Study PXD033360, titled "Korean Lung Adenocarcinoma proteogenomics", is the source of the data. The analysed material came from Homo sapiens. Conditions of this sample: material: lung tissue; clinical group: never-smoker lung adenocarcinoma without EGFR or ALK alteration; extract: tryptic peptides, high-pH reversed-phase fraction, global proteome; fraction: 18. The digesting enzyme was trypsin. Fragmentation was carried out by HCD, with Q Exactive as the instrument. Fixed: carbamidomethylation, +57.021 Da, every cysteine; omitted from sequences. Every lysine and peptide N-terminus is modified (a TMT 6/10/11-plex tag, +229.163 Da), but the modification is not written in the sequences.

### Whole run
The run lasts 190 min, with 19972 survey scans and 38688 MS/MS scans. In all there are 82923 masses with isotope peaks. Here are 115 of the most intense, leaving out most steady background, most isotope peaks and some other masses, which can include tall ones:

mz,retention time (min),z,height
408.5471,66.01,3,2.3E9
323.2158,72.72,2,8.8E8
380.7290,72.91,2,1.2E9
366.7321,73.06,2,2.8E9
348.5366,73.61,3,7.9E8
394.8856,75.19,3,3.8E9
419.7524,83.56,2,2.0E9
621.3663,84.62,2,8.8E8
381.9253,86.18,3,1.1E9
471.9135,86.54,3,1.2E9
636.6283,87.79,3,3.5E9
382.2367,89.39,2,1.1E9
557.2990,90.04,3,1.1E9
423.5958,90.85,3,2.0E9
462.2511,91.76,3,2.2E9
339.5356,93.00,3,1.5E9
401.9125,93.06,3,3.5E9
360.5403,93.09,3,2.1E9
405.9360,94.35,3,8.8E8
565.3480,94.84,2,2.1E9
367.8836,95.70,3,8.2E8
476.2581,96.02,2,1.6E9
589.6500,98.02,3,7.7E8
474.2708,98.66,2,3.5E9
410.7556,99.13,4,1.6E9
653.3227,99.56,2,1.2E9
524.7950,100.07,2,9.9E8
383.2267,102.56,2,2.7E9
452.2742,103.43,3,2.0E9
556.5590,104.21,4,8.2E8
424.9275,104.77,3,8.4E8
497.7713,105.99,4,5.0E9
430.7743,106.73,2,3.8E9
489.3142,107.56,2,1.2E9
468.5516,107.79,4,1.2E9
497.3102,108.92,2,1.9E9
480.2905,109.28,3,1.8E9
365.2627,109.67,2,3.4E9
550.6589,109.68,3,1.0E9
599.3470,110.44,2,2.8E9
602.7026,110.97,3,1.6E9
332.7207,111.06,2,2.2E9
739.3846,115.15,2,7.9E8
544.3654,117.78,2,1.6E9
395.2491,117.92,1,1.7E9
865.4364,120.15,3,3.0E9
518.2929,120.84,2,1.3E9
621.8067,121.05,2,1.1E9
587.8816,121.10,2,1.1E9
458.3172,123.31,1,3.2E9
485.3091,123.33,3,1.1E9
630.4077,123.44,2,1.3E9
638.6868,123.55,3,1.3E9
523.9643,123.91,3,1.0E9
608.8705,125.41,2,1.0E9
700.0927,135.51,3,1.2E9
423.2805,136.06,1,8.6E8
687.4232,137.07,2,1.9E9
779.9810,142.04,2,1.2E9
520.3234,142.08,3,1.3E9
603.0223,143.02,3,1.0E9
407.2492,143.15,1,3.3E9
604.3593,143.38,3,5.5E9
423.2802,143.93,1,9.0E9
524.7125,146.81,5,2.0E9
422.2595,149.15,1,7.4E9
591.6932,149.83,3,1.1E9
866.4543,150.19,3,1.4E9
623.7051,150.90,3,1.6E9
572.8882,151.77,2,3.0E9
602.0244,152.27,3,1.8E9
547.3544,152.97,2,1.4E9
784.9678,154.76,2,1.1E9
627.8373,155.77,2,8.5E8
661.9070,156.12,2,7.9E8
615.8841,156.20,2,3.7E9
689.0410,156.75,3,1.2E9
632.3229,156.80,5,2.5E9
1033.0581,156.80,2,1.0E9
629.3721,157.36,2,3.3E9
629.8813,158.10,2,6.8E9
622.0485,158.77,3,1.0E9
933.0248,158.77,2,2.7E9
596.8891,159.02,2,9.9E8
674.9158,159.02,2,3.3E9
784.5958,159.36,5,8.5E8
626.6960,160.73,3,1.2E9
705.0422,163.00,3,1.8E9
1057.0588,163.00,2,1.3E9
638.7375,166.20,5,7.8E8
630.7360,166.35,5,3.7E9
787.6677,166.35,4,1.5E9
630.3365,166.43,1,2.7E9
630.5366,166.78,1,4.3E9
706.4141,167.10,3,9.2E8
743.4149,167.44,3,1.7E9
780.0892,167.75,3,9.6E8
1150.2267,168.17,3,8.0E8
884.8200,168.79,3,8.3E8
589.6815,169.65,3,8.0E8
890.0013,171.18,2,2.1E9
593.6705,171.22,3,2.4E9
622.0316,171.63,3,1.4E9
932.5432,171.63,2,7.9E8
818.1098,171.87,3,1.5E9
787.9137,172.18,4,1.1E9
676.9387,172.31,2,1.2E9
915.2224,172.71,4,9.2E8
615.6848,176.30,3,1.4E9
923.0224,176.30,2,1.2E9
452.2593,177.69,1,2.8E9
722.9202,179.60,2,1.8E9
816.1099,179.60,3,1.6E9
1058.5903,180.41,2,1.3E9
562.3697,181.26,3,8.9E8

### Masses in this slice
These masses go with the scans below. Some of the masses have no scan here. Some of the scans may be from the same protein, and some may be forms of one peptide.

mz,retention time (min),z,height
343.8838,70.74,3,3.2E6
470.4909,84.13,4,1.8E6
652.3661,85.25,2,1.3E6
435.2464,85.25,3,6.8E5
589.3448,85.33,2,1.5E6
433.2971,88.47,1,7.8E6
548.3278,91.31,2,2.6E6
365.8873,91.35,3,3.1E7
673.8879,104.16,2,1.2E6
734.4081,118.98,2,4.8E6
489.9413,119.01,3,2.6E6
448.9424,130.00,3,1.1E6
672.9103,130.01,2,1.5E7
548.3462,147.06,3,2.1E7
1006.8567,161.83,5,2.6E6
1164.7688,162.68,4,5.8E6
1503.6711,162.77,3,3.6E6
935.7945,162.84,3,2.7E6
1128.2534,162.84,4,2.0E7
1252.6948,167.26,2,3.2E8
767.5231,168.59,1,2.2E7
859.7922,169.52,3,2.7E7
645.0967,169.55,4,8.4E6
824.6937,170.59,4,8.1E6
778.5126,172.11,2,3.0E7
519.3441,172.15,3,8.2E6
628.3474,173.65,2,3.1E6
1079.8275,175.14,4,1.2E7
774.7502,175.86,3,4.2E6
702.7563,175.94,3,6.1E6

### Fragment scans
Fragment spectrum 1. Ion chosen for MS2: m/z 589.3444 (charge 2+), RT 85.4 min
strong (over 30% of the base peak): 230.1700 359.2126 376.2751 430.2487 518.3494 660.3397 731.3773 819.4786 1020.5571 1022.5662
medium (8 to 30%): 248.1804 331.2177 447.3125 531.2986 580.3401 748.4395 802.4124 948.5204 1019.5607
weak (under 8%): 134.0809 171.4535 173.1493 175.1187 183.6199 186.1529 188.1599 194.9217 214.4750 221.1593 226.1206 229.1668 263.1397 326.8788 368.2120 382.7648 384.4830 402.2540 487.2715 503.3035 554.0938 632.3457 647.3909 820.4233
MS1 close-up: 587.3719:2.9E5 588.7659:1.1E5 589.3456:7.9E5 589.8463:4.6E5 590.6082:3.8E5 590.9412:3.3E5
Ion assignments: y1 +K (376.2751), y2 +A (447.3125), y3 +A (518.3494), y4 +E (647.3909), y5 +T (748.4395), y6 +A (819.4786), b1 +E (359.2126), b2 +A (430.2487), b3 +T (531.2986), b4 +E (660.3397), b5 +A (731.3773), b6 +A (802.4124), a1 (331.2177), a2 (402.2540), a3 (503.3035), a4 (632.3457), p-H2O^2 (580.3401), tag ion (230.1700)
Best candidate: EATEAAK - 0.99
Protein: Alpha-2-HS-glycoprotein (AHSG, P02765)

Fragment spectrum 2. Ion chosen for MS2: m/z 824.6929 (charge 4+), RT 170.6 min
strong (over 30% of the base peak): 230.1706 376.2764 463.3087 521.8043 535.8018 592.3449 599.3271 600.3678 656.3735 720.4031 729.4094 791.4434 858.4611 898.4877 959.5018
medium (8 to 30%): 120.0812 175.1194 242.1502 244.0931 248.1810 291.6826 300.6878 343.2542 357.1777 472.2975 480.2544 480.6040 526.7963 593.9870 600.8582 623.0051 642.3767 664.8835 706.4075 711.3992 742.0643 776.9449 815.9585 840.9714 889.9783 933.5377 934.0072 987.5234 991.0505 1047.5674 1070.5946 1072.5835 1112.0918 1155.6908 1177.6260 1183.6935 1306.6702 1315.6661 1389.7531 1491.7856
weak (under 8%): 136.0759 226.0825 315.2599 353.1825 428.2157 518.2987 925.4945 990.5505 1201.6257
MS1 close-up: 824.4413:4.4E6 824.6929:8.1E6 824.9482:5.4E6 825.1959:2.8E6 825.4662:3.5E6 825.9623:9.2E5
Ion assignments: y1 +K (376.2764), y2 +S (463.3087), y3 +H (600.3678), y3^2 (300.6878), y4 +E (729.4094), y5 +E (858.4611), y6 +T (959.5018), y6^2 (480.2544), y7 +L (1072.5835), y8 +E (1201.6257), y9 +N (1315.6661), b1 +L (343.2542), b6 (933.5377), b7 +H (1070.5946), b7^2 (535.8018), b8^2 +L (592.3449), b9^2 +Q (656.3735), b10^2 +Q (720.4031), b10^3 (480.6040), b11^2 +L (776.9449), b11^3 (518.2987), b12^2 +Q (840.9714), b13^2 +D (898.4877), b13^3 (599.3271), b14^2 +A (934.0072), b14^3 (623.0051), b15^2 +L (990.5505), b16^2 +N (1047.5674), b17^2 +E (1112.0918), y3-H2O^2 (291.6826), y4-H2O (711.3992), b7-H2O^2 (526.7963), b13-NH3^2 (889.9783), b14-NH3^2 (925.4945), a1 (315.2599), int(LQ) (242.1502), int(QD) (244.0931), int(LQD) (357.1777), int(LQDA) (428.2157), Imm-F (120.0812), tag ion (230.1706), b15^2 M+1 (991.0505)
Best candidate: LREFASHLQQLQDALNELTEEHSK via the M+1 peak - 0.99
Protein: Nuclear mitotic apparatus protein 1 (NUMA1, Q14980)

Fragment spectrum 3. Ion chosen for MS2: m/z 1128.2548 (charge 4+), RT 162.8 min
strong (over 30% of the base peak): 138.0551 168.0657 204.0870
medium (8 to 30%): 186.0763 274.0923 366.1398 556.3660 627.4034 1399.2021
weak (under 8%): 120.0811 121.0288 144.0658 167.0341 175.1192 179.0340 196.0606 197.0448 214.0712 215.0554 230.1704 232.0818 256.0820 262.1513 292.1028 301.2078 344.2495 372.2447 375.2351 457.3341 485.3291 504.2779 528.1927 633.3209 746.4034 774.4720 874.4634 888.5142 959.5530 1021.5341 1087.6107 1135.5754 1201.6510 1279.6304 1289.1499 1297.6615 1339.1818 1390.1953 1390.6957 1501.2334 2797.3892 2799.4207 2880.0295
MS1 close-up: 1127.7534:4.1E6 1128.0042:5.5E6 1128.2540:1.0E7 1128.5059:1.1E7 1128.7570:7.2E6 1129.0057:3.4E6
Ion assignments: -
Best candidate: no peptide assigned

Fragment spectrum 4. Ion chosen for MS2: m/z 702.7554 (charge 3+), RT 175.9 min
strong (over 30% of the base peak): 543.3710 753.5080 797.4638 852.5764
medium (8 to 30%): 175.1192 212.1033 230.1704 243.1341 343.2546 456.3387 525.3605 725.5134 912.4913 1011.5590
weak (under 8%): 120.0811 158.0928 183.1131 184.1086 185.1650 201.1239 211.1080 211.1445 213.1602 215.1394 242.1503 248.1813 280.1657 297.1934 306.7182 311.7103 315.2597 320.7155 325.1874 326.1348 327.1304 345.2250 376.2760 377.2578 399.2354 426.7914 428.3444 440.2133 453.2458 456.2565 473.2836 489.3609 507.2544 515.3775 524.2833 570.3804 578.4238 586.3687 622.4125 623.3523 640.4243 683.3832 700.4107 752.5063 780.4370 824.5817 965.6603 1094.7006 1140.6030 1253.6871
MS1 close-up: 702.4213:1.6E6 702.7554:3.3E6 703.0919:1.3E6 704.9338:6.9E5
Ion assignments: -
Best candidate: not identified

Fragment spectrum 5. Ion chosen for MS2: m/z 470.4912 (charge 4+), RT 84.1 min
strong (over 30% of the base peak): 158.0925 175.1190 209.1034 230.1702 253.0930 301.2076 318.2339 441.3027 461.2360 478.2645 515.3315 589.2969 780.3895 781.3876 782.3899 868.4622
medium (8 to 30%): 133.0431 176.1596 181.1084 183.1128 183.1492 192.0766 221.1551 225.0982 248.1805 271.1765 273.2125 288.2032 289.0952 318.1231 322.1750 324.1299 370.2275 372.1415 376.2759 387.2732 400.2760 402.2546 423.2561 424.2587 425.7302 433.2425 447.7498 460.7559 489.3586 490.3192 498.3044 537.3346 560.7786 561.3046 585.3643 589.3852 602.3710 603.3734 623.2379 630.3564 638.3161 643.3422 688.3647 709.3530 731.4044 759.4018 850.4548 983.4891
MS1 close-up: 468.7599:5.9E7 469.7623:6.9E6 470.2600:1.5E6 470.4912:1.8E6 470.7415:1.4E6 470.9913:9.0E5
Ion assignments: y1 +R (175.1190), y2 +I (288.2032), y3 +V (387.2732), y4 +Q (515.3315), y5 +D (630.3564), y6 +T (731.4044), y7 +H (868.4622), y8 +D (983.4891), y9^2 +H (560.7786), b1 +A (301.2076), b2 +C (461.2360), b3 +Q (589.2969), b4 +V (688.3647), b5 +A (759.4018), y1-NH3 (158.0925), y2-NH3 (271.1765), y4-NH3 (498.3044), y7-H2O (850.4548), y7-H2O^2 (425.7302), a1 (273.2125), a2 (433.2425), a3 (561.3046), int(AH-CO) (181.1084), int(AH) (209.1034), int(HD-CO) (225.0982), int(HD) (253.0930), int(CQ) (289.0952), int(AHD) (324.1299), Imm-C(cam) (133.0431), tag ion (230.1702)
Best candidate: ACQVAHDHTDQVIR - 0.99
Protein: Cytochrome P450 4B1 (CYP4B1, P13584)

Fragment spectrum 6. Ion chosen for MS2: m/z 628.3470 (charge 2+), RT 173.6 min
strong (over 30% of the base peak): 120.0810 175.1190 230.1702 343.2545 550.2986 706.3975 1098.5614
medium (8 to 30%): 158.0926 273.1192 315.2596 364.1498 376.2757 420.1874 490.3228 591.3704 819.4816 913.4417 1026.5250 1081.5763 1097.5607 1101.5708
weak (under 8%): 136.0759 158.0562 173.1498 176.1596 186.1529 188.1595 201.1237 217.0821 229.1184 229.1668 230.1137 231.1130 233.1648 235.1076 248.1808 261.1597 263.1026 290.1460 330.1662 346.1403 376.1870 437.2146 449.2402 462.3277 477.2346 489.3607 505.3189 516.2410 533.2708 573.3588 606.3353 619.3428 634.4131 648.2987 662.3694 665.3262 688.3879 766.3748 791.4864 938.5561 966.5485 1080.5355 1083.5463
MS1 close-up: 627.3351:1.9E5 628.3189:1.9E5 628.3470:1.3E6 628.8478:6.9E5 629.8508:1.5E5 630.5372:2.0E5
Ion assignments: y1 +R (175.1190), y2 +D (290.1460), y3 +F (437.2146), y4 +L (550.2986), y5 +D (665.3262), y6 +T (766.3748), y7 +F (913.4417), b1 +L (343.2545), b2 +F (490.3228), b3 +T (591.3704), b4 +D (706.3975), b5 +L (819.4816), b6 +F (966.5485), b7 +D (1081.5763), y1-NH3 (158.0926), y2-NH3 (273.1192), y3-NH3 (420.1874), y4-NH3 (533.2708), y5-NH3 (648.2987), b3-H2O (573.3588), b4-H2O (688.3879), a1 (315.2596), a2 (462.3277), a5 (791.4864), a6 (938.5561), p-H2O^2 (619.3428), int(DL-CO) (201.1237), int(TD) (217.0821), int(DL) (229.1184), int(LF-CO) (233.1648), int(FD-CO) (235.1076), int(LF) (261.1597), int(FD) (263.1026), int(TDL) (330.1662), int(FTD-H2O) (346.1403), int(FTD) (364.1498), int(DLF) (376.1870), int(FTDL) (477.2346), Imm-F (120.0810), tag ion (230.1702)
Best candidate: LFTDLFDR - 0.99
Protein: Casein kinase I isoform gamma-3 (CSNK1G3, Q9Y6M4) (or a close relative)

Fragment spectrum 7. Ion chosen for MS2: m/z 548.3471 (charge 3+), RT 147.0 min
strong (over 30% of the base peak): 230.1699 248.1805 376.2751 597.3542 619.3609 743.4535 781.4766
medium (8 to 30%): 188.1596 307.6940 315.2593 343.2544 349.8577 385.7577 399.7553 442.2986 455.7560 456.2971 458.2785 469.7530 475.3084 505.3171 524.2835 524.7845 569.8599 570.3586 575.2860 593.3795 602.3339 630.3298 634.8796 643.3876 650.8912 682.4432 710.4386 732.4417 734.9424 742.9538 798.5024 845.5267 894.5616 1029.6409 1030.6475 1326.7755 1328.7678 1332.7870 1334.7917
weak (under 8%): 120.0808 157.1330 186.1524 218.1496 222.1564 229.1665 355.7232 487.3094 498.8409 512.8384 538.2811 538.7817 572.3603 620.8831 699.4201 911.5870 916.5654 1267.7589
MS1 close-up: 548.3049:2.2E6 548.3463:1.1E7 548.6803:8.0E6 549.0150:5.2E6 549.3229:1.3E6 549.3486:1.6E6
Ion assignments: y1 +K (376.2751), y2 +E (505.3171), y3 +N (619.3609), y4 +L (732.4417), y5 +L (845.5267), y6 +A (916.5654), y7 +L (1029.6409), y8^2 +R (593.3795), y9^2 +D (650.8912), b1 +I (343.2544), b2 +D (458.2785), b3^2 +R (307.6940), b5 +LA (798.5024), b5^2 (399.7553), b6 +L (911.5870), b6^2 (456.2971), b7^2 +L (512.8384), b8^2 +N (569.8599), b9 +E (1267.7589), y2-H2O (487.3094), y3-NH3 (602.3339), b3-NH3 (597.3542), b4-NH3 (710.4386), b4-NH3^2 (355.7232), b5-NH3 (781.4766), b6-NH3 (894.5616), a1 (315.2593), tag ion (230.1699), b8^2 M+1 (570.3586), y7 M+1 (1030.6475)
Best candidate: IDRLALLNEK - 0.99
Protein: Nuclear mitotic apparatus protein 1 (NUMA1, Q14980)

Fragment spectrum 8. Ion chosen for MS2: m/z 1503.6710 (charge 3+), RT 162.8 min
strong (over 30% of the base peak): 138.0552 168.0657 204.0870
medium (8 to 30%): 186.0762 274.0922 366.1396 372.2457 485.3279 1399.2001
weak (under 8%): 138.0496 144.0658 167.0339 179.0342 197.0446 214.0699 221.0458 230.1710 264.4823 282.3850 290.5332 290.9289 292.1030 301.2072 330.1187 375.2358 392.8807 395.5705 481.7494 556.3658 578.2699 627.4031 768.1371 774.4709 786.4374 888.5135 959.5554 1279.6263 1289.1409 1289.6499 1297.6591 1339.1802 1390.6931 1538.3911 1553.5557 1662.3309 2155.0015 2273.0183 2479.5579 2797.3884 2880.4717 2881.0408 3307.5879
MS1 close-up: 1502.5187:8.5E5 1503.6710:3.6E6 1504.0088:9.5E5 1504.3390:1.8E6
Ion assignments: y3 +ISR (375.2358), y11 (1279.6263), b1 +A (301.2072), b2 +A (372.2457), b3 +L (485.3279), b4 +A (556.3658), b5 +A (627.4031), b6 +F (774.4709), b7 +N (888.5135), b8 +A (959.5554), HexNAc fragment (138.0552), HexNAc fragment (144.0658), HexNAc-2H2O (168.0657), HexNAc-H2O (186.0762), HexNAc (204.0870), NeuAc-H2O (274.0922), NeuAc (292.1030), HexHexNAc (366.1396), Y0^2 (1297.6591), Y1^2 (1399.2001), Y1 (2797.3884), tag ion (230.1710)
Best candidate: AALAAFNAQNN(+1913.68)GSNFQLEEISR via the M+1 peak - 0.90
Protein: Alpha-2-HS-glycoprotein (AHSG, P02765)

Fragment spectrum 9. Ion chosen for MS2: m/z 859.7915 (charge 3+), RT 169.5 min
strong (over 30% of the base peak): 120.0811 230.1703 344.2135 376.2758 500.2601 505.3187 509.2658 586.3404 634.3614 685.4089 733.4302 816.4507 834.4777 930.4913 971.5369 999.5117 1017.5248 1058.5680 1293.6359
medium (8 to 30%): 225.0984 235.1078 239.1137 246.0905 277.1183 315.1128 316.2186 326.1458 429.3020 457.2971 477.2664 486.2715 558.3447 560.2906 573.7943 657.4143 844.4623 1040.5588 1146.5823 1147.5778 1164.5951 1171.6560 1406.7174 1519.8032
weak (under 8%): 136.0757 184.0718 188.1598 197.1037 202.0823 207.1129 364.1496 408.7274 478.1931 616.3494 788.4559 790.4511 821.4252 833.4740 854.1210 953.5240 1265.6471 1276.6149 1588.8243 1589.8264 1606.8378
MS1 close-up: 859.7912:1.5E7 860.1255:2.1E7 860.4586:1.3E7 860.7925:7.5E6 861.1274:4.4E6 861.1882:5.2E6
Ion assignments: y1 +K (376.2758), y2 +E (505.3187), y3 +E (634.3614), y4 +V (733.4302), y5 +T (834.4777), y6 +H (971.5369), y6^2 (486.2715), y7 +S (1058.5680), y8 +L (1171.6560), b1 +N (344.2135), b2 +I (457.2971), b3 +E (586.3404), b4 +V (685.4089), b5 +M (816.4507), b6 +N (930.4913), b7 +S (1017.5248), b8 +F (1164.5951), b9 +E (1293.6359), b10 +L (1406.7174), b11 +L (1519.8032), b12 +S (1606.8378), y3-H2O (616.3494), y6-H2O (953.5240), y6-H2O^2 (477.2664), y7-H2O (1040.5588), b7-H2O (999.5117), b8-H2O (1146.5823), b9-NH3 (1276.6149), b12-H2O (1588.8243), a1 (316.2186), a2 (429.3020), a3 (558.3447), a4 (657.4143), a5 (788.4559), a9 (1265.6471), p-NH3^3 (854.1210), int(NS-H2O) (184.0718), int(SH-CO) (197.1037), int(NS) (202.0823), int(SF-CO) (207.1129), int(SH) (225.0984), int(SF) (235.1078), int(HT) (239.1137), int(MN) (246.0905), int(FE) (277.1183), int(SHT) (326.1458), int(SFE) (364.1496), int(NSFE) (478.1931), Imm-F (120.0811), tag ion (230.1703), b8-H2O M+1 (1147.5778), b12-H2O M+1 (1589.8264)
Best candidate: NIEVMNSFELLSHTVEEK - 0.99
Protein: COP9 signalosome complex subunit 6 (COPS6, Q7L5N1)

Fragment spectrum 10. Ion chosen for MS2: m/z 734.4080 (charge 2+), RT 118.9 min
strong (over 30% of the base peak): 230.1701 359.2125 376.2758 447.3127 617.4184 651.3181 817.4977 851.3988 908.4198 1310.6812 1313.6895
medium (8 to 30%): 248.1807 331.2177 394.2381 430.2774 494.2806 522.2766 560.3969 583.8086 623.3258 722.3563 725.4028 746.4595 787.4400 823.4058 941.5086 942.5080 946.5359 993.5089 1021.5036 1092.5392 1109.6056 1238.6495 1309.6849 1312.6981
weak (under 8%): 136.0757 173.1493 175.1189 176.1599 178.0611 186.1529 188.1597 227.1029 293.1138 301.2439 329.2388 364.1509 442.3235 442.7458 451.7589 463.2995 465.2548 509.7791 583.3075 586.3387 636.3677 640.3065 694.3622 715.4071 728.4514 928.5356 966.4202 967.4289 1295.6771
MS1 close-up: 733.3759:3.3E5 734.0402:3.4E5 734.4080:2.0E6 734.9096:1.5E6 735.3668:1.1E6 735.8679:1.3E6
Ion assignments: y1 +K (376.2758), y2 +A (447.3127), y3 +I (560.3969), y4 +G (617.4184), y5 +E (746.4595), y6 +A (817.4977), y7 +E (946.5359), y8 +Y (1109.6056), b1 +E (359.2125), b2 +Y (522.2766), b3 +E (651.3181), b4 +A (722.3563), b5 +E (851.3988), b6 +G (908.4198), b7 +I (1021.5036), b8 +A (1092.5392), y5-H2O (728.4514), y7-H2O (928.5356), a1 (331.2177), a2 (494.2806), a3 (623.3258), a4 (694.3622), a5 (823.4058), a7 (993.5089), p-H2O^2 (725.4028), int(YE) (293.1138), int(YEA) (364.1509), Imm-Y (136.0757), tag ion (230.1701)
Best candidate: EYEAEGIAK - 0.99
Protein: Methylcrotonoyl-CoA carboxylase beta chain, mitochondrial (MCCC2, Q9HCC0)

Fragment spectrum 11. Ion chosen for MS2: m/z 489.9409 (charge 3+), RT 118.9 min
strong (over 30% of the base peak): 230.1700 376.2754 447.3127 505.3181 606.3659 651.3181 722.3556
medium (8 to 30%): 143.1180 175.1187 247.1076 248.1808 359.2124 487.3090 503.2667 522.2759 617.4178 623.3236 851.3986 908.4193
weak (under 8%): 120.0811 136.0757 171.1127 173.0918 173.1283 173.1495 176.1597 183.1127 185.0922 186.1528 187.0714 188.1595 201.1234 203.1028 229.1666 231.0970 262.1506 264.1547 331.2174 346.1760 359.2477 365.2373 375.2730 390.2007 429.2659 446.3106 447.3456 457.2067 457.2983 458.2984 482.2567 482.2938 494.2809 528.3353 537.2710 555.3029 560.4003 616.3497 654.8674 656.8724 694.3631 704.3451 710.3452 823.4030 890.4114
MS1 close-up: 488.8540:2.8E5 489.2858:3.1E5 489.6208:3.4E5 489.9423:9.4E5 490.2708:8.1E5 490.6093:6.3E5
Same neutral mass as scan 10, at another charge and at about the same time. Recurring here: that scan's b3, b4, b5, b6, y1, y2, y3 and y4.
Ion assignments: y1 +K (376.2754), y2 +A (447.3127), y3 +I (560.4003), y4 +G (617.4178), y8^2 (555.3029), b1 +E (359.2124), b2 +Y (522.2759), b3 +E (651.3181), b4 +A (722.3556), b5 +E (851.3986), b6 +G (908.4193), y1-NH3 (359.2477), b4-H2O (704.3451), b6-H2O (890.4114), a1 (331.2174), a2 (494.2809), a3 (623.3236), a4 (694.3631), a5 (823.4030), int(GI-CO) (143.1180), int(GI) (171.1127), int(EG) (187.0714), Imm-Y (136.0757), tag ion (230.1700)
Best candidate: EYEAEGIAK - 0.99
Protein: Methylcrotonoyl-CoA carboxylase beta chain, mitochondrial (MCCC2, Q9HCC0)

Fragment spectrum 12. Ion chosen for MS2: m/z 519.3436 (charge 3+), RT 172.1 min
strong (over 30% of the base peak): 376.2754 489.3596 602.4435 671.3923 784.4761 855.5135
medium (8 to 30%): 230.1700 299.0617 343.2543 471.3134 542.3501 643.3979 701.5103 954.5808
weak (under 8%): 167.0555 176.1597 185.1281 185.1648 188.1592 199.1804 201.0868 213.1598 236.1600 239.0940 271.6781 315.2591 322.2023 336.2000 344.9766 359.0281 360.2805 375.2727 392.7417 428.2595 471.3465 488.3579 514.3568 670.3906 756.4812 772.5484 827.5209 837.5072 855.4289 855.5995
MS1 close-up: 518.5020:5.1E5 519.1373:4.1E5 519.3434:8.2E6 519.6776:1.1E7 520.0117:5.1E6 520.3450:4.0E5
Ion assignments: y1 +K (376.2754), y2 +L (489.3596), y3 +I (602.4435), y4 +V (701.5103), y5 +A (772.5484), b1 +I (343.2543), b2 +Q (471.3134), b3 +A (542.3501), b4 +E (671.3923), b5 +L (784.4761), b6 +A (855.5135), b7 +V (954.5808), y2-H2O (471.3465), b6-H2O (837.5072), a1 (315.2591), a3 (514.3568), a4 (643.3979), a5 (756.4812), a6 (827.5209), int(LA) (185.1281), int(VI-CO) (185.1648), int(AE) (201.0868), int(VI) (213.1598), tag ion (230.1700)
Best candidate: IQAELAVILK - 0.99
Protein: Nuclear mitotic apparatus protein 1 (NUMA1, Q14980)

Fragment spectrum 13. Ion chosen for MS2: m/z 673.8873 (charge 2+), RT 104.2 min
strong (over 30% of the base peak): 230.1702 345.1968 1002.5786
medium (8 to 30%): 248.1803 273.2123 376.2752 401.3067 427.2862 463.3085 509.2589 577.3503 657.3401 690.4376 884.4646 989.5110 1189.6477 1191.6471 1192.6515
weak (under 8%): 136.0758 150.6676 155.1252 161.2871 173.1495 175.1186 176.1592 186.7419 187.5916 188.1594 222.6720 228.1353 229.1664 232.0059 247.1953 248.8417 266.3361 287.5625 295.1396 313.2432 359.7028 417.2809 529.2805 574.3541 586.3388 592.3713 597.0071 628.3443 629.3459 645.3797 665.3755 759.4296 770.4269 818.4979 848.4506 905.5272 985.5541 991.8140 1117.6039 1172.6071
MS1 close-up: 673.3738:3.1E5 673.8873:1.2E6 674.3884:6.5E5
Ion assignments: y1 +K (376.2752), y2 +S (463.3085), y3 +N (577.3503), y4 +L (690.4376), y5 +Q (818.4979), y6 +S (905.5272), y7 +P (1002.5786), b1 +D (345.1968), b3 +PS (529.2805), b4 +Q (657.3401), b5 +L (770.4269), b6 +N (884.4646), y7-NH3 (985.5541), a4 (629.3459), p-NH3^2 (665.3755), int(LN) (228.1353), tag ion (230.1702)
Best candidate: DPSQLNSK - 0.99
Protein: THUMP domain-containing protein 1 (THUMPD1, Q9NXG2)

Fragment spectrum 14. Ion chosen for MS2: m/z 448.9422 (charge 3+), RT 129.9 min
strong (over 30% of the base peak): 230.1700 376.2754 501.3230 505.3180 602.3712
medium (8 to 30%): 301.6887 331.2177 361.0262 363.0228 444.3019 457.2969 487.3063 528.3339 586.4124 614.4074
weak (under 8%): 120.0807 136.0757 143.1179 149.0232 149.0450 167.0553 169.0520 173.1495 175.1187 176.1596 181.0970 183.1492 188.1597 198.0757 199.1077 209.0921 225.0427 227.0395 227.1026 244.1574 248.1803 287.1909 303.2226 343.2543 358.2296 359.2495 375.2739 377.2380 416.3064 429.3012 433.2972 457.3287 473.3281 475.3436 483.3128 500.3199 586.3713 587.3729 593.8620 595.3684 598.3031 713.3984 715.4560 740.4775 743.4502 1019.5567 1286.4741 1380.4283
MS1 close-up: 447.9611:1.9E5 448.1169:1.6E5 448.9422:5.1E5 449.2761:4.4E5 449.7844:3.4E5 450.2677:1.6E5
Ion assignments: y1 +K (376.2754), y2 +E (505.3180), y3 +P (602.3712), y3^2 (301.6887), b1 +T (331.2177), b2 +L (444.3019), b3 +G (501.3230), b4 +I (614.4074), b5 +E (743.4502), y1-NH3 (359.2495), y2-H2O (487.3063), y2-H2O^2 (244.1574), y4-H2O (713.3984), b3-H2O (483.3128), a1 (303.2226), a2 (416.3064), a3 (473.3281), a4 (586.4124), a5 (715.4560), int(EP-CO) (199.1077), int(EP-H2O) (209.0921), int(EP) (227.1026), tag ion (230.1700)
Best candidate: TLGIEPEK - 0.99
Protein: THUMP domain-containing protein 1 (THUMPD1, Q9NXG2)

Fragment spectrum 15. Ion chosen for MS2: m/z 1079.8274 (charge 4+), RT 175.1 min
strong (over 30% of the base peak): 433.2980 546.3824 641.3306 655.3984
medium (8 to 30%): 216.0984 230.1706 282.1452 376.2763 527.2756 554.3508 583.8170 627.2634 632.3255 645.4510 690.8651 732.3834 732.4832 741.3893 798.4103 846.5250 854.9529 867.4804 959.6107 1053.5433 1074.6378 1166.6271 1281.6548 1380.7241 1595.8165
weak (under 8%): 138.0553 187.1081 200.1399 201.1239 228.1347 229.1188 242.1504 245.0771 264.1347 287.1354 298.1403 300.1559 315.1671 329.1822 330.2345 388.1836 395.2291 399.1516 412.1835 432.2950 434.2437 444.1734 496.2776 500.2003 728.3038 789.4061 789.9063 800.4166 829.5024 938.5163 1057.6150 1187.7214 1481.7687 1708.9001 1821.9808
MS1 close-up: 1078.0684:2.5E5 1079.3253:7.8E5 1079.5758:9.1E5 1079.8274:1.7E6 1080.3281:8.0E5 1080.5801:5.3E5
Ion assignments: y1 +K (376.2763), y2 +G (433.2980), y3 +L (546.3824), y4 +V (645.4510), y5 +S (732.4832), y6 +N (846.5250), y7 +L (959.6107), y8 +D (1074.6378), y9 +L (1187.7214), y6-NH3 (829.5024), y8-NH3 (1057.6150), b3-CH4SO (554.3508), b4-CH4SO (655.3984), b6-CH4SO (867.4804), b7-CH4SO (938.5163), b8-CH4SO (1053.5433), b9-CH4SO (1166.6271), b10-CH4SO (1281.6548), b11-CH4SO (1380.7241), b12-CH4SO (1481.7687), b13-CH4SO (1595.8165), b14-CH4SO (1708.9001), b15-CH4SO (1821.9808), int(TNA) (287.1354), int(ADL) (300.1559), int(VTN) (315.1671), int(TNI) (329.1822), int(TTNA) (388.1836), int(PDAD) (399.1516), int(QADE) (444.1734), int(PDADLD) (627.2634), tag ion (230.1706)
Best candidate: M(+15.99)IQTPDADLDVTNIIQADEPTTLTTNALDLNSVLGK via the M+1 peak - 0.75 / other - 0.25
Protein: Aminoacyl tRNA synthase complex-interacting multifunctional protein 2 (AIMP2, Q13155), if the peptide is right

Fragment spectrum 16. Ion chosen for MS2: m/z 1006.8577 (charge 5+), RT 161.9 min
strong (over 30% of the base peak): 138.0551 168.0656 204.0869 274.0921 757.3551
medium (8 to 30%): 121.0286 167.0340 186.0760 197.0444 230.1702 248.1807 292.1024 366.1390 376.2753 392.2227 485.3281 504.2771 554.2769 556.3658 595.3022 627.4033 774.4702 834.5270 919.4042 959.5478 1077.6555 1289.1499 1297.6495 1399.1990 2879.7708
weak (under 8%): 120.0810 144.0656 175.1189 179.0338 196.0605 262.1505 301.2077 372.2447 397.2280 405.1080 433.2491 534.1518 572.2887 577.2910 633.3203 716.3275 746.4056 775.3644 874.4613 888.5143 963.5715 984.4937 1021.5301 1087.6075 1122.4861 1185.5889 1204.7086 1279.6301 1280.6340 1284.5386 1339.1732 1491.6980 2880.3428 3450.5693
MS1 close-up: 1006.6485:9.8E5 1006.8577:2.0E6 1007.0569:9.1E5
Ion assignments: -
Best candidate: no peptide assigned

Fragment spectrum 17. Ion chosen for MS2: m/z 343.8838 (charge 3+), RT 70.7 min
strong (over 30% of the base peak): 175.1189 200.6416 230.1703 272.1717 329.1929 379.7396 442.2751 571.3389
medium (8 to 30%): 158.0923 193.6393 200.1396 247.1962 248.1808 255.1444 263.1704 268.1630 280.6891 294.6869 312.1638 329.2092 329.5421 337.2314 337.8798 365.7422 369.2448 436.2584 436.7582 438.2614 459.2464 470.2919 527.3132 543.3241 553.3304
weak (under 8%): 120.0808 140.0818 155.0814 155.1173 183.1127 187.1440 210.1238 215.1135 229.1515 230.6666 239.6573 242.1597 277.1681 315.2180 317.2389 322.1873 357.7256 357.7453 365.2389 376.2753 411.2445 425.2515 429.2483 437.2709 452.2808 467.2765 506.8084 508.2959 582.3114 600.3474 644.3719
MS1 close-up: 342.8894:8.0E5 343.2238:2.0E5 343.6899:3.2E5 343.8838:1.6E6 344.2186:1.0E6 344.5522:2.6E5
Ion assignments: y1 +R (175.1189), y2 +P (272.1717), y3 +G (329.1929), y4 +L (442.2751), b3^2 +TTR (294.6869), b5^2 +LG (379.7396), y1-NH3 (158.0923), y2-NH3 (255.1444), y3-NH3 (312.1638), y4-NH3 (425.2515), b3-NH3 (571.3389), p-H2O^3 (337.8798), int(GP) (155.0814), int(LGP) (268.1630), tag ion (230.1703)
Best candidate: TTRLGPR - 0.65 / other - 0.35
Protein: Bystin (BYSL, Q13895), if the peptide is right

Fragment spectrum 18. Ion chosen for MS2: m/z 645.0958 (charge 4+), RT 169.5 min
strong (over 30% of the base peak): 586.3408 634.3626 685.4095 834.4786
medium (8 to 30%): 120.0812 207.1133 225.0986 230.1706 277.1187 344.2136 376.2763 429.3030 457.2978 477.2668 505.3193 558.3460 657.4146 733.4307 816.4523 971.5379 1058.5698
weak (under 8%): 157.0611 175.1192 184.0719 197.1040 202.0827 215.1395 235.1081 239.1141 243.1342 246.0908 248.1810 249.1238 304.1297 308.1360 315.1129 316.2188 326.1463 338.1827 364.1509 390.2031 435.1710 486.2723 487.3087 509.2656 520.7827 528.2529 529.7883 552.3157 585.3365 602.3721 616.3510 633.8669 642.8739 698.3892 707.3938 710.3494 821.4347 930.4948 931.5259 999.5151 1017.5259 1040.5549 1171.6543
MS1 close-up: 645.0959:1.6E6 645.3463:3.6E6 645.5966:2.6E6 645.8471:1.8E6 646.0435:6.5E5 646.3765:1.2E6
Same neutral mass as scan 9, at another charge and at about the same time. Shared peaks include scan 9's y2, y3, y4, y5, y6, y6^2, y7 and y8.
Ion assignments: y1 +K (376.2763), y2 +E (505.3193), y3 +E (634.3626), y4 +V (733.4307), y5 +T (834.4786), y6 +H (971.5379), y6^2 (486.2723), y7 +S (1058.5698), y7^2 (529.7883), y8 +L (1171.6543), y9^2 +L (642.8739), y10^2 +E (707.3938), b1 +N (344.2136), b2 +I (457.2978), b3 +E (586.3408), b4 +V (685.4095), b5 +M (816.4523), b6 +N (930.4948), b7 +S (1017.5259), y2-H2O (487.3087), y3-H2O (616.3510), y6-H2O^2 (477.2668), y7-H2O (1040.5549), y7-H2O^2 (520.7827), y9-H2O^2 (633.8669), y10-H2O^2 (698.3892), b7-H2O (999.5151), a1 (316.2188), a2 (429.3030), a3 (558.3460), a4 (657.4146), int(NS-H2O) (184.0719), int(SH-CO) (197.1040), int(NS) (202.0827), int(SF-CO) (207.1133), int(IE-CO) (215.1395), int(SH) (225.0986), int(SF) (235.1081), int(HT) (239.1141), int(IE) (243.1342), int(MN) (246.0908), int(FE-CO) (249.1238), int(FE) (277.1187), int(SHT-H2O) (308.1360), int(SHT) (326.1463), int(LSH) (338.1827), int(SFE) (364.1509), int(FEL) (390.2031), Imm-F (120.0812), tag ion (230.1706)
Best candidate: NIEVMNSFELLSHTVEEK - 0.99
Protein: COP9 signalosome complex subunit 6 (COPS6, Q7L5N1)

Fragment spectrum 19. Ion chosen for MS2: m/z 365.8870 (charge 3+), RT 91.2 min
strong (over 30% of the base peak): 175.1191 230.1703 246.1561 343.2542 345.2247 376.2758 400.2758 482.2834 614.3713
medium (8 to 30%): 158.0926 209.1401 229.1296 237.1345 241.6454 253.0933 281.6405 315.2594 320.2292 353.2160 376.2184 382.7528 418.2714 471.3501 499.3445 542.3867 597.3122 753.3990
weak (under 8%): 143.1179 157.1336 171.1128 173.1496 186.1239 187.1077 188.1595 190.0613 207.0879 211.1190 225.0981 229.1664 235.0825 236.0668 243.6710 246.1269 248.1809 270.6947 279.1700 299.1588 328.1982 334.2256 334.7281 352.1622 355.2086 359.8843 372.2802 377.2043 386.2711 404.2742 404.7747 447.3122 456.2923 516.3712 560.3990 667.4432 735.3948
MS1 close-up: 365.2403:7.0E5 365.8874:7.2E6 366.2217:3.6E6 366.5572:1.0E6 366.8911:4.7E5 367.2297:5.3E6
Ion assignments: y1 +R (175.1191), y2 +A (246.1561), y3 +V (345.2247), y4 +H (482.2834), y4^2 (241.6454), y5 +D (597.3122), y5^2 (299.1588), y7 +GV (753.3990), y7^2 (377.2043), b1 +I (343.2542), b2 +G (400.2758), b3 +V (499.3445), b4 +D (614.3713), b5^2 +H (376.2184), y1-NH3 (158.0926), y2-NH3 (229.1296), y3-NH3 (328.1982), y7-H2O (735.3948), a1 (315.2594), a2 (372.2802), a3 (471.3501), p-H2O^3 (359.8843), int(VA-CO) (143.1179), int(VA) (171.1128), int(HV-CO) (209.1401), int(DH-CO) (225.0981), int(HV) (237.1345), int(DH) (253.0933), int(VDH) (352.1622), tag ion (230.1703)
Best candidate: IGVDHVAR - 0.99
Protein: COP9 signalosome complex subunit 6 (COPS6, Q7L5N1)

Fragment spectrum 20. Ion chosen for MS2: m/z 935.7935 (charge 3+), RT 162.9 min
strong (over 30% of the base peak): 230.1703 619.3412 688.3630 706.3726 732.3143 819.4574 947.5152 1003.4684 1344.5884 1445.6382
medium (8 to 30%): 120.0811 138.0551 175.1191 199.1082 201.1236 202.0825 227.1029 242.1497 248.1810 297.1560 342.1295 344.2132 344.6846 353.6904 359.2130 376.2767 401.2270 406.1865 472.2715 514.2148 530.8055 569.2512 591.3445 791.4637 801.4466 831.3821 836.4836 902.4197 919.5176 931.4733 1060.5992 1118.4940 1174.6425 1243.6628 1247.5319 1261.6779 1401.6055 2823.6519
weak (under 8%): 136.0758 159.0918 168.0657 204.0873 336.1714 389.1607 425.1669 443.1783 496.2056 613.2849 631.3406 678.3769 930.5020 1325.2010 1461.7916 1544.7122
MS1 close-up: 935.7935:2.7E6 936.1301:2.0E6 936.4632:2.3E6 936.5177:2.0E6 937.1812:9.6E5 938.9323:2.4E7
Ion assignments: y1 +R (175.1191), y3 +CA (406.1865), y4 +Y (569.2512), y5 +Y (732.3143), y6 +V (831.3821), y7 +A (902.4197), y8 +T (1003.4684), y9 +D (1118.4940), y10 +E (1247.5319), y11 +P (1344.5884), y12 +T (1445.6382), y13 +V (1544.7122), b1 +N (344.2132), b2 +Q (472.2715), b3 +F (619.3412), b4 +S (706.3726), b5 +L (819.4574), b6 +Q (947.5152), b7 +L (1060.5992), b8 +N (1174.6425), b9 +S (1261.6779), b11 +VT (1461.7916), y3-NH3 (389.1607), b4-H2O (688.3630), b5-H2O (801.4466), b9-H2O (1243.6628), a3 (591.3445), a4 (678.3769), a5 (791.4637), a6 (919.5176), int(TP) (199.1082), int(SL) (201.1236), int(NS) (202.0825), int(PE) (227.1029), int(LQ) (242.1497), int(PED) (342.1295), int(TPED) (443.1783), int(PEDTA) (514.2148), int(PEDTAV) (613.2849), Imm-F (120.0811), Imm-Y (136.0758), tag ion (230.1703)
Best candidate: NQFSLQLNSVTPEDTAVYYCAR - 0.99
Protein: Immunoglobulin heavy variable 6-1 (IGHV6-1, A0A0B4J1U7)

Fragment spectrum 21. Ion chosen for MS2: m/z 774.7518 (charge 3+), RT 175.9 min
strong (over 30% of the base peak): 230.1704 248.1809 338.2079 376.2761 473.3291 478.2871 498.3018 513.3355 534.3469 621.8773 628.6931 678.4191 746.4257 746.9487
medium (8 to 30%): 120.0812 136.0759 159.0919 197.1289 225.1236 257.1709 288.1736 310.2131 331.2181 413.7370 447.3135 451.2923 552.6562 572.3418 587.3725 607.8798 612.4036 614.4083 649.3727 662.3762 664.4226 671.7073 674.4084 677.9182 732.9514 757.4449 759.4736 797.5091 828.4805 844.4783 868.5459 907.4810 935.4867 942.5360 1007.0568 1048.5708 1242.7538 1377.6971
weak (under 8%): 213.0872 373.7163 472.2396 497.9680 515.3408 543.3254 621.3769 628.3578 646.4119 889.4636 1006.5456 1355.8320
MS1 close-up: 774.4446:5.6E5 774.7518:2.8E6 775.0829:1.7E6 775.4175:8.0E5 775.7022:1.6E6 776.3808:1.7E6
Ion assignments: y1 +K (376.2761), y2 +H (513.3355), y2^2 (257.1709), y3 +V (612.4036), y4 +F (759.4736), b1 +T (331.2181), b2 +F (478.2871), b4 +PV (674.4084), b6 +TC (935.4867), b7 +L (1048.5708), b10 +VDD (1377.6971), b5-H2O (757.4449), a4 (646.4119), Imm-F (120.0812), Imm-W (159.0919), tag ion (230.1704)
Best candidate: TFPVTCLVDDWFVHK - 0.99
Protein: Membrane-bound glycerophospholipid O-acyltransferase 1 (MBOAT1, Q6ZNC8)

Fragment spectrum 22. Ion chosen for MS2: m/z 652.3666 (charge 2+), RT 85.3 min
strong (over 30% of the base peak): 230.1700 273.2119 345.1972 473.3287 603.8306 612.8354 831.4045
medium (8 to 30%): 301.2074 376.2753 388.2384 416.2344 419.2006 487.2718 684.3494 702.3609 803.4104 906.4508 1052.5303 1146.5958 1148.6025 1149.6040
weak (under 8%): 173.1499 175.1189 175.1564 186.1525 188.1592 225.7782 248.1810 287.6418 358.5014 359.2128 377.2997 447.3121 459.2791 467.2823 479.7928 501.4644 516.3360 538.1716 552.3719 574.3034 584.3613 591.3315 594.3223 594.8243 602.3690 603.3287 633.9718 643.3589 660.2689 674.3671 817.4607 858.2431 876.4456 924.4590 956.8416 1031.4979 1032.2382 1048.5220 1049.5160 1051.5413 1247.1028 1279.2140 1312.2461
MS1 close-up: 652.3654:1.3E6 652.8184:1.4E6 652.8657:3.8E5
Ion assignments: y1 +K (376.2753), y2 +P (473.3287), y3 +E (602.3690), y5 +SQ (817.4607), b1 +D (345.1972), b2 +A (416.2344), b3 +A (487.2718), b4 +S (574.3034), b5 +Q (702.3609), b6 +E (831.4045), y3-H2O (584.3613), b5-H2O (684.3494), a2 (388.2384), a3 (459.2791), a5 (674.3671), a6 (803.4104), p-H2O^2 (643.3589), tag ion (230.1700)
Best candidate: DAASQEPK - 0.99
Protein: Pre-mRNA-splicing factor ATP-dependent RNA helicase DHX16 (DHX16, O60231)

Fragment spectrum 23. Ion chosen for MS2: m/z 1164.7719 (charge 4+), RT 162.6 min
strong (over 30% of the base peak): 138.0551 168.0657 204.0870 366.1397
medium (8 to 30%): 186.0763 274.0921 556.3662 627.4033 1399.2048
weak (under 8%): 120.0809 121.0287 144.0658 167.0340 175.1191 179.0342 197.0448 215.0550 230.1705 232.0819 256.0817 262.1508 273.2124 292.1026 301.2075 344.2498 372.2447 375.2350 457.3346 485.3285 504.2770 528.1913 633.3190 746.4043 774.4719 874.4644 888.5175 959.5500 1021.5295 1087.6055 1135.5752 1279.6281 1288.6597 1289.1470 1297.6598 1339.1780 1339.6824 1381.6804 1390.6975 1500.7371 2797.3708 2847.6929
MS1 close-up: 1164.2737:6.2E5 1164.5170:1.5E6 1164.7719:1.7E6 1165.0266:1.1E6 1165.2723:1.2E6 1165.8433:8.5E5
Ion assignments: y1 +R (175.1191), y2 +S (262.1508), y3 +I (375.2350), y4 +E (504.2770), y5 +E (633.3190), y6 +L (746.4043), y7 +Q (874.4644), y8 +F (1021.5295), y9 +N (1135.5752), y11 +GS (1279.6281), b1 +A (301.2075), b2 +A (372.2447), b3 +L (485.3285), b4 +A (556.3662), b5 +A (627.4033), b6 +F (774.4719), b7 +N (888.5175), b8 +A (959.5500), b9 +Q (1087.6055), a1 (273.2124), a2 (344.2498), a3 (457.3346), HexNAc fragment (138.0551), HexNAc fragment (144.0658), HexNAc-2H2O (168.0657), HexNAc-H2O (186.0763), HexNAc (204.0870), HexHexNAc (366.1397), Hex2HexNAc (528.1913), Y1^2 (1399.2048), Y2^2 (1500.7371), Imm-F (120.0809), tag ion (230.1705)
Best candidate: AALAAFNAQNNGSNFQLEEISR, glycosylated (about 2061 Da of glycan, composition uncertain), taking the precursor as the M+1 isotope peak - 0.90
Protein: Alpha-2-HS-glycoprotein (AHSG, P02765)

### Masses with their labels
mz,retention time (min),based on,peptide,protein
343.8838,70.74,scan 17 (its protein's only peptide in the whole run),TTRLGPR (uncertain),"BYSL, if the peptide is right (rests on one peptide)"
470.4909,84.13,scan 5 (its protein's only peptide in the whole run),ACQVAHDHTDQVIR,CYP4B1 (rests on one peptide)
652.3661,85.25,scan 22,DAASQEPK,DHX16
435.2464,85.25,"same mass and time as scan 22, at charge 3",DAASQEPK,DHX16
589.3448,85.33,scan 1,EATEAAK,AHSG
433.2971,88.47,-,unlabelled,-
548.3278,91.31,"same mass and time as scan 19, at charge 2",IGVDHVAR,COPS6
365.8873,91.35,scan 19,IGVDHVAR,COPS6
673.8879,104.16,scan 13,DPSQLNSK,THUMPD1
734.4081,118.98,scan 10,EYEAEGIAK,MCCC2
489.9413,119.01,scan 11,EYEAEGIAK,MCCC2
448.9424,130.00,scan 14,TLGIEPEK,THUMPD1
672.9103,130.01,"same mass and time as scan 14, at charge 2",TLGIEPEK,THUMPD1
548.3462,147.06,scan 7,IDRLALLNEK,NUMA1
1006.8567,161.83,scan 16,unlabelled,-
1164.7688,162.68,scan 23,"AALAAFNAQNNGSNFQLEEISR carrying about 2061 Da of N-glycan of unsettled composition, taking the precursor as the M+1 isotope peak",AHSG
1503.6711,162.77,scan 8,AALAAFNAQNN(+1913.68)GSNFQLEEISR via the M+1 peak,AHSG
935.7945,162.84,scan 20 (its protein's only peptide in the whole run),NQFSLQLNSVTPEDTAVYYCAR,IGHV6-1 (rests on one peptide)
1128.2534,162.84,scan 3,unlabelled,-
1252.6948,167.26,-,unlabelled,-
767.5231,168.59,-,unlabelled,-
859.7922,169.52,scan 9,NIEVMNSFELLSHTVEEK,COPS6
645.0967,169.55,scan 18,NIEVMNSFELLSHTVEEK,COPS6
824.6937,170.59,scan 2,LREFASHLQQLQDALNELTEEHSK via the M+1 peak,NUMA1
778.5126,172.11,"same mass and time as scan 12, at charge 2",IQAELAVILK,NUMA1
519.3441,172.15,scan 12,IQAELAVILK,NUMA1
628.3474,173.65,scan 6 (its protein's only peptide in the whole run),LFTDLFDR,CSNK1G3 (or a close relative) (rests on one peptide)
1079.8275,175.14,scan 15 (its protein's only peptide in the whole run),M(+15.99)IQTPDADLDVTNIIQADEPTTLTTNALDLNSVLGK via the M+1 peak (uncertain),"AIMP2, if the peptide is right (rests on one peptide)"
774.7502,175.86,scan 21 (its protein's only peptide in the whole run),TFPVTCLVDDWFVHK,MBOAT1 (rests on one peptide)
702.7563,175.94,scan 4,unlabelled,-

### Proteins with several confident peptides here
- Scans 1, 8 and 23: 2 peptides of Alpha-2-HS-glycoprotein (AHSG, P02765). These scans cover residues 166-187 and 212-218 of its 367 residues.
- Scans 2, 7 and 12: 3 peptides of Nuclear mitotic apparatus protein 1 (NUMA1, Q14980). These scans cover residues 123-132, 258-267 and 327-350 of its 2115 residues.
- Scans 9, 18 and 19: 2 peptides of COP9 signalosome complex subunit 6 (COPS6, Q7L5N1). These scans cover residues 80-97 and 198-205 of its 327 residues.
- Scans 13 and 14: 2 peptides of THUMP domain-containing protein 1 (THUMPD1, Q9NXG2). These scans cover residues 132-139 and 273-280 of its 353 residues.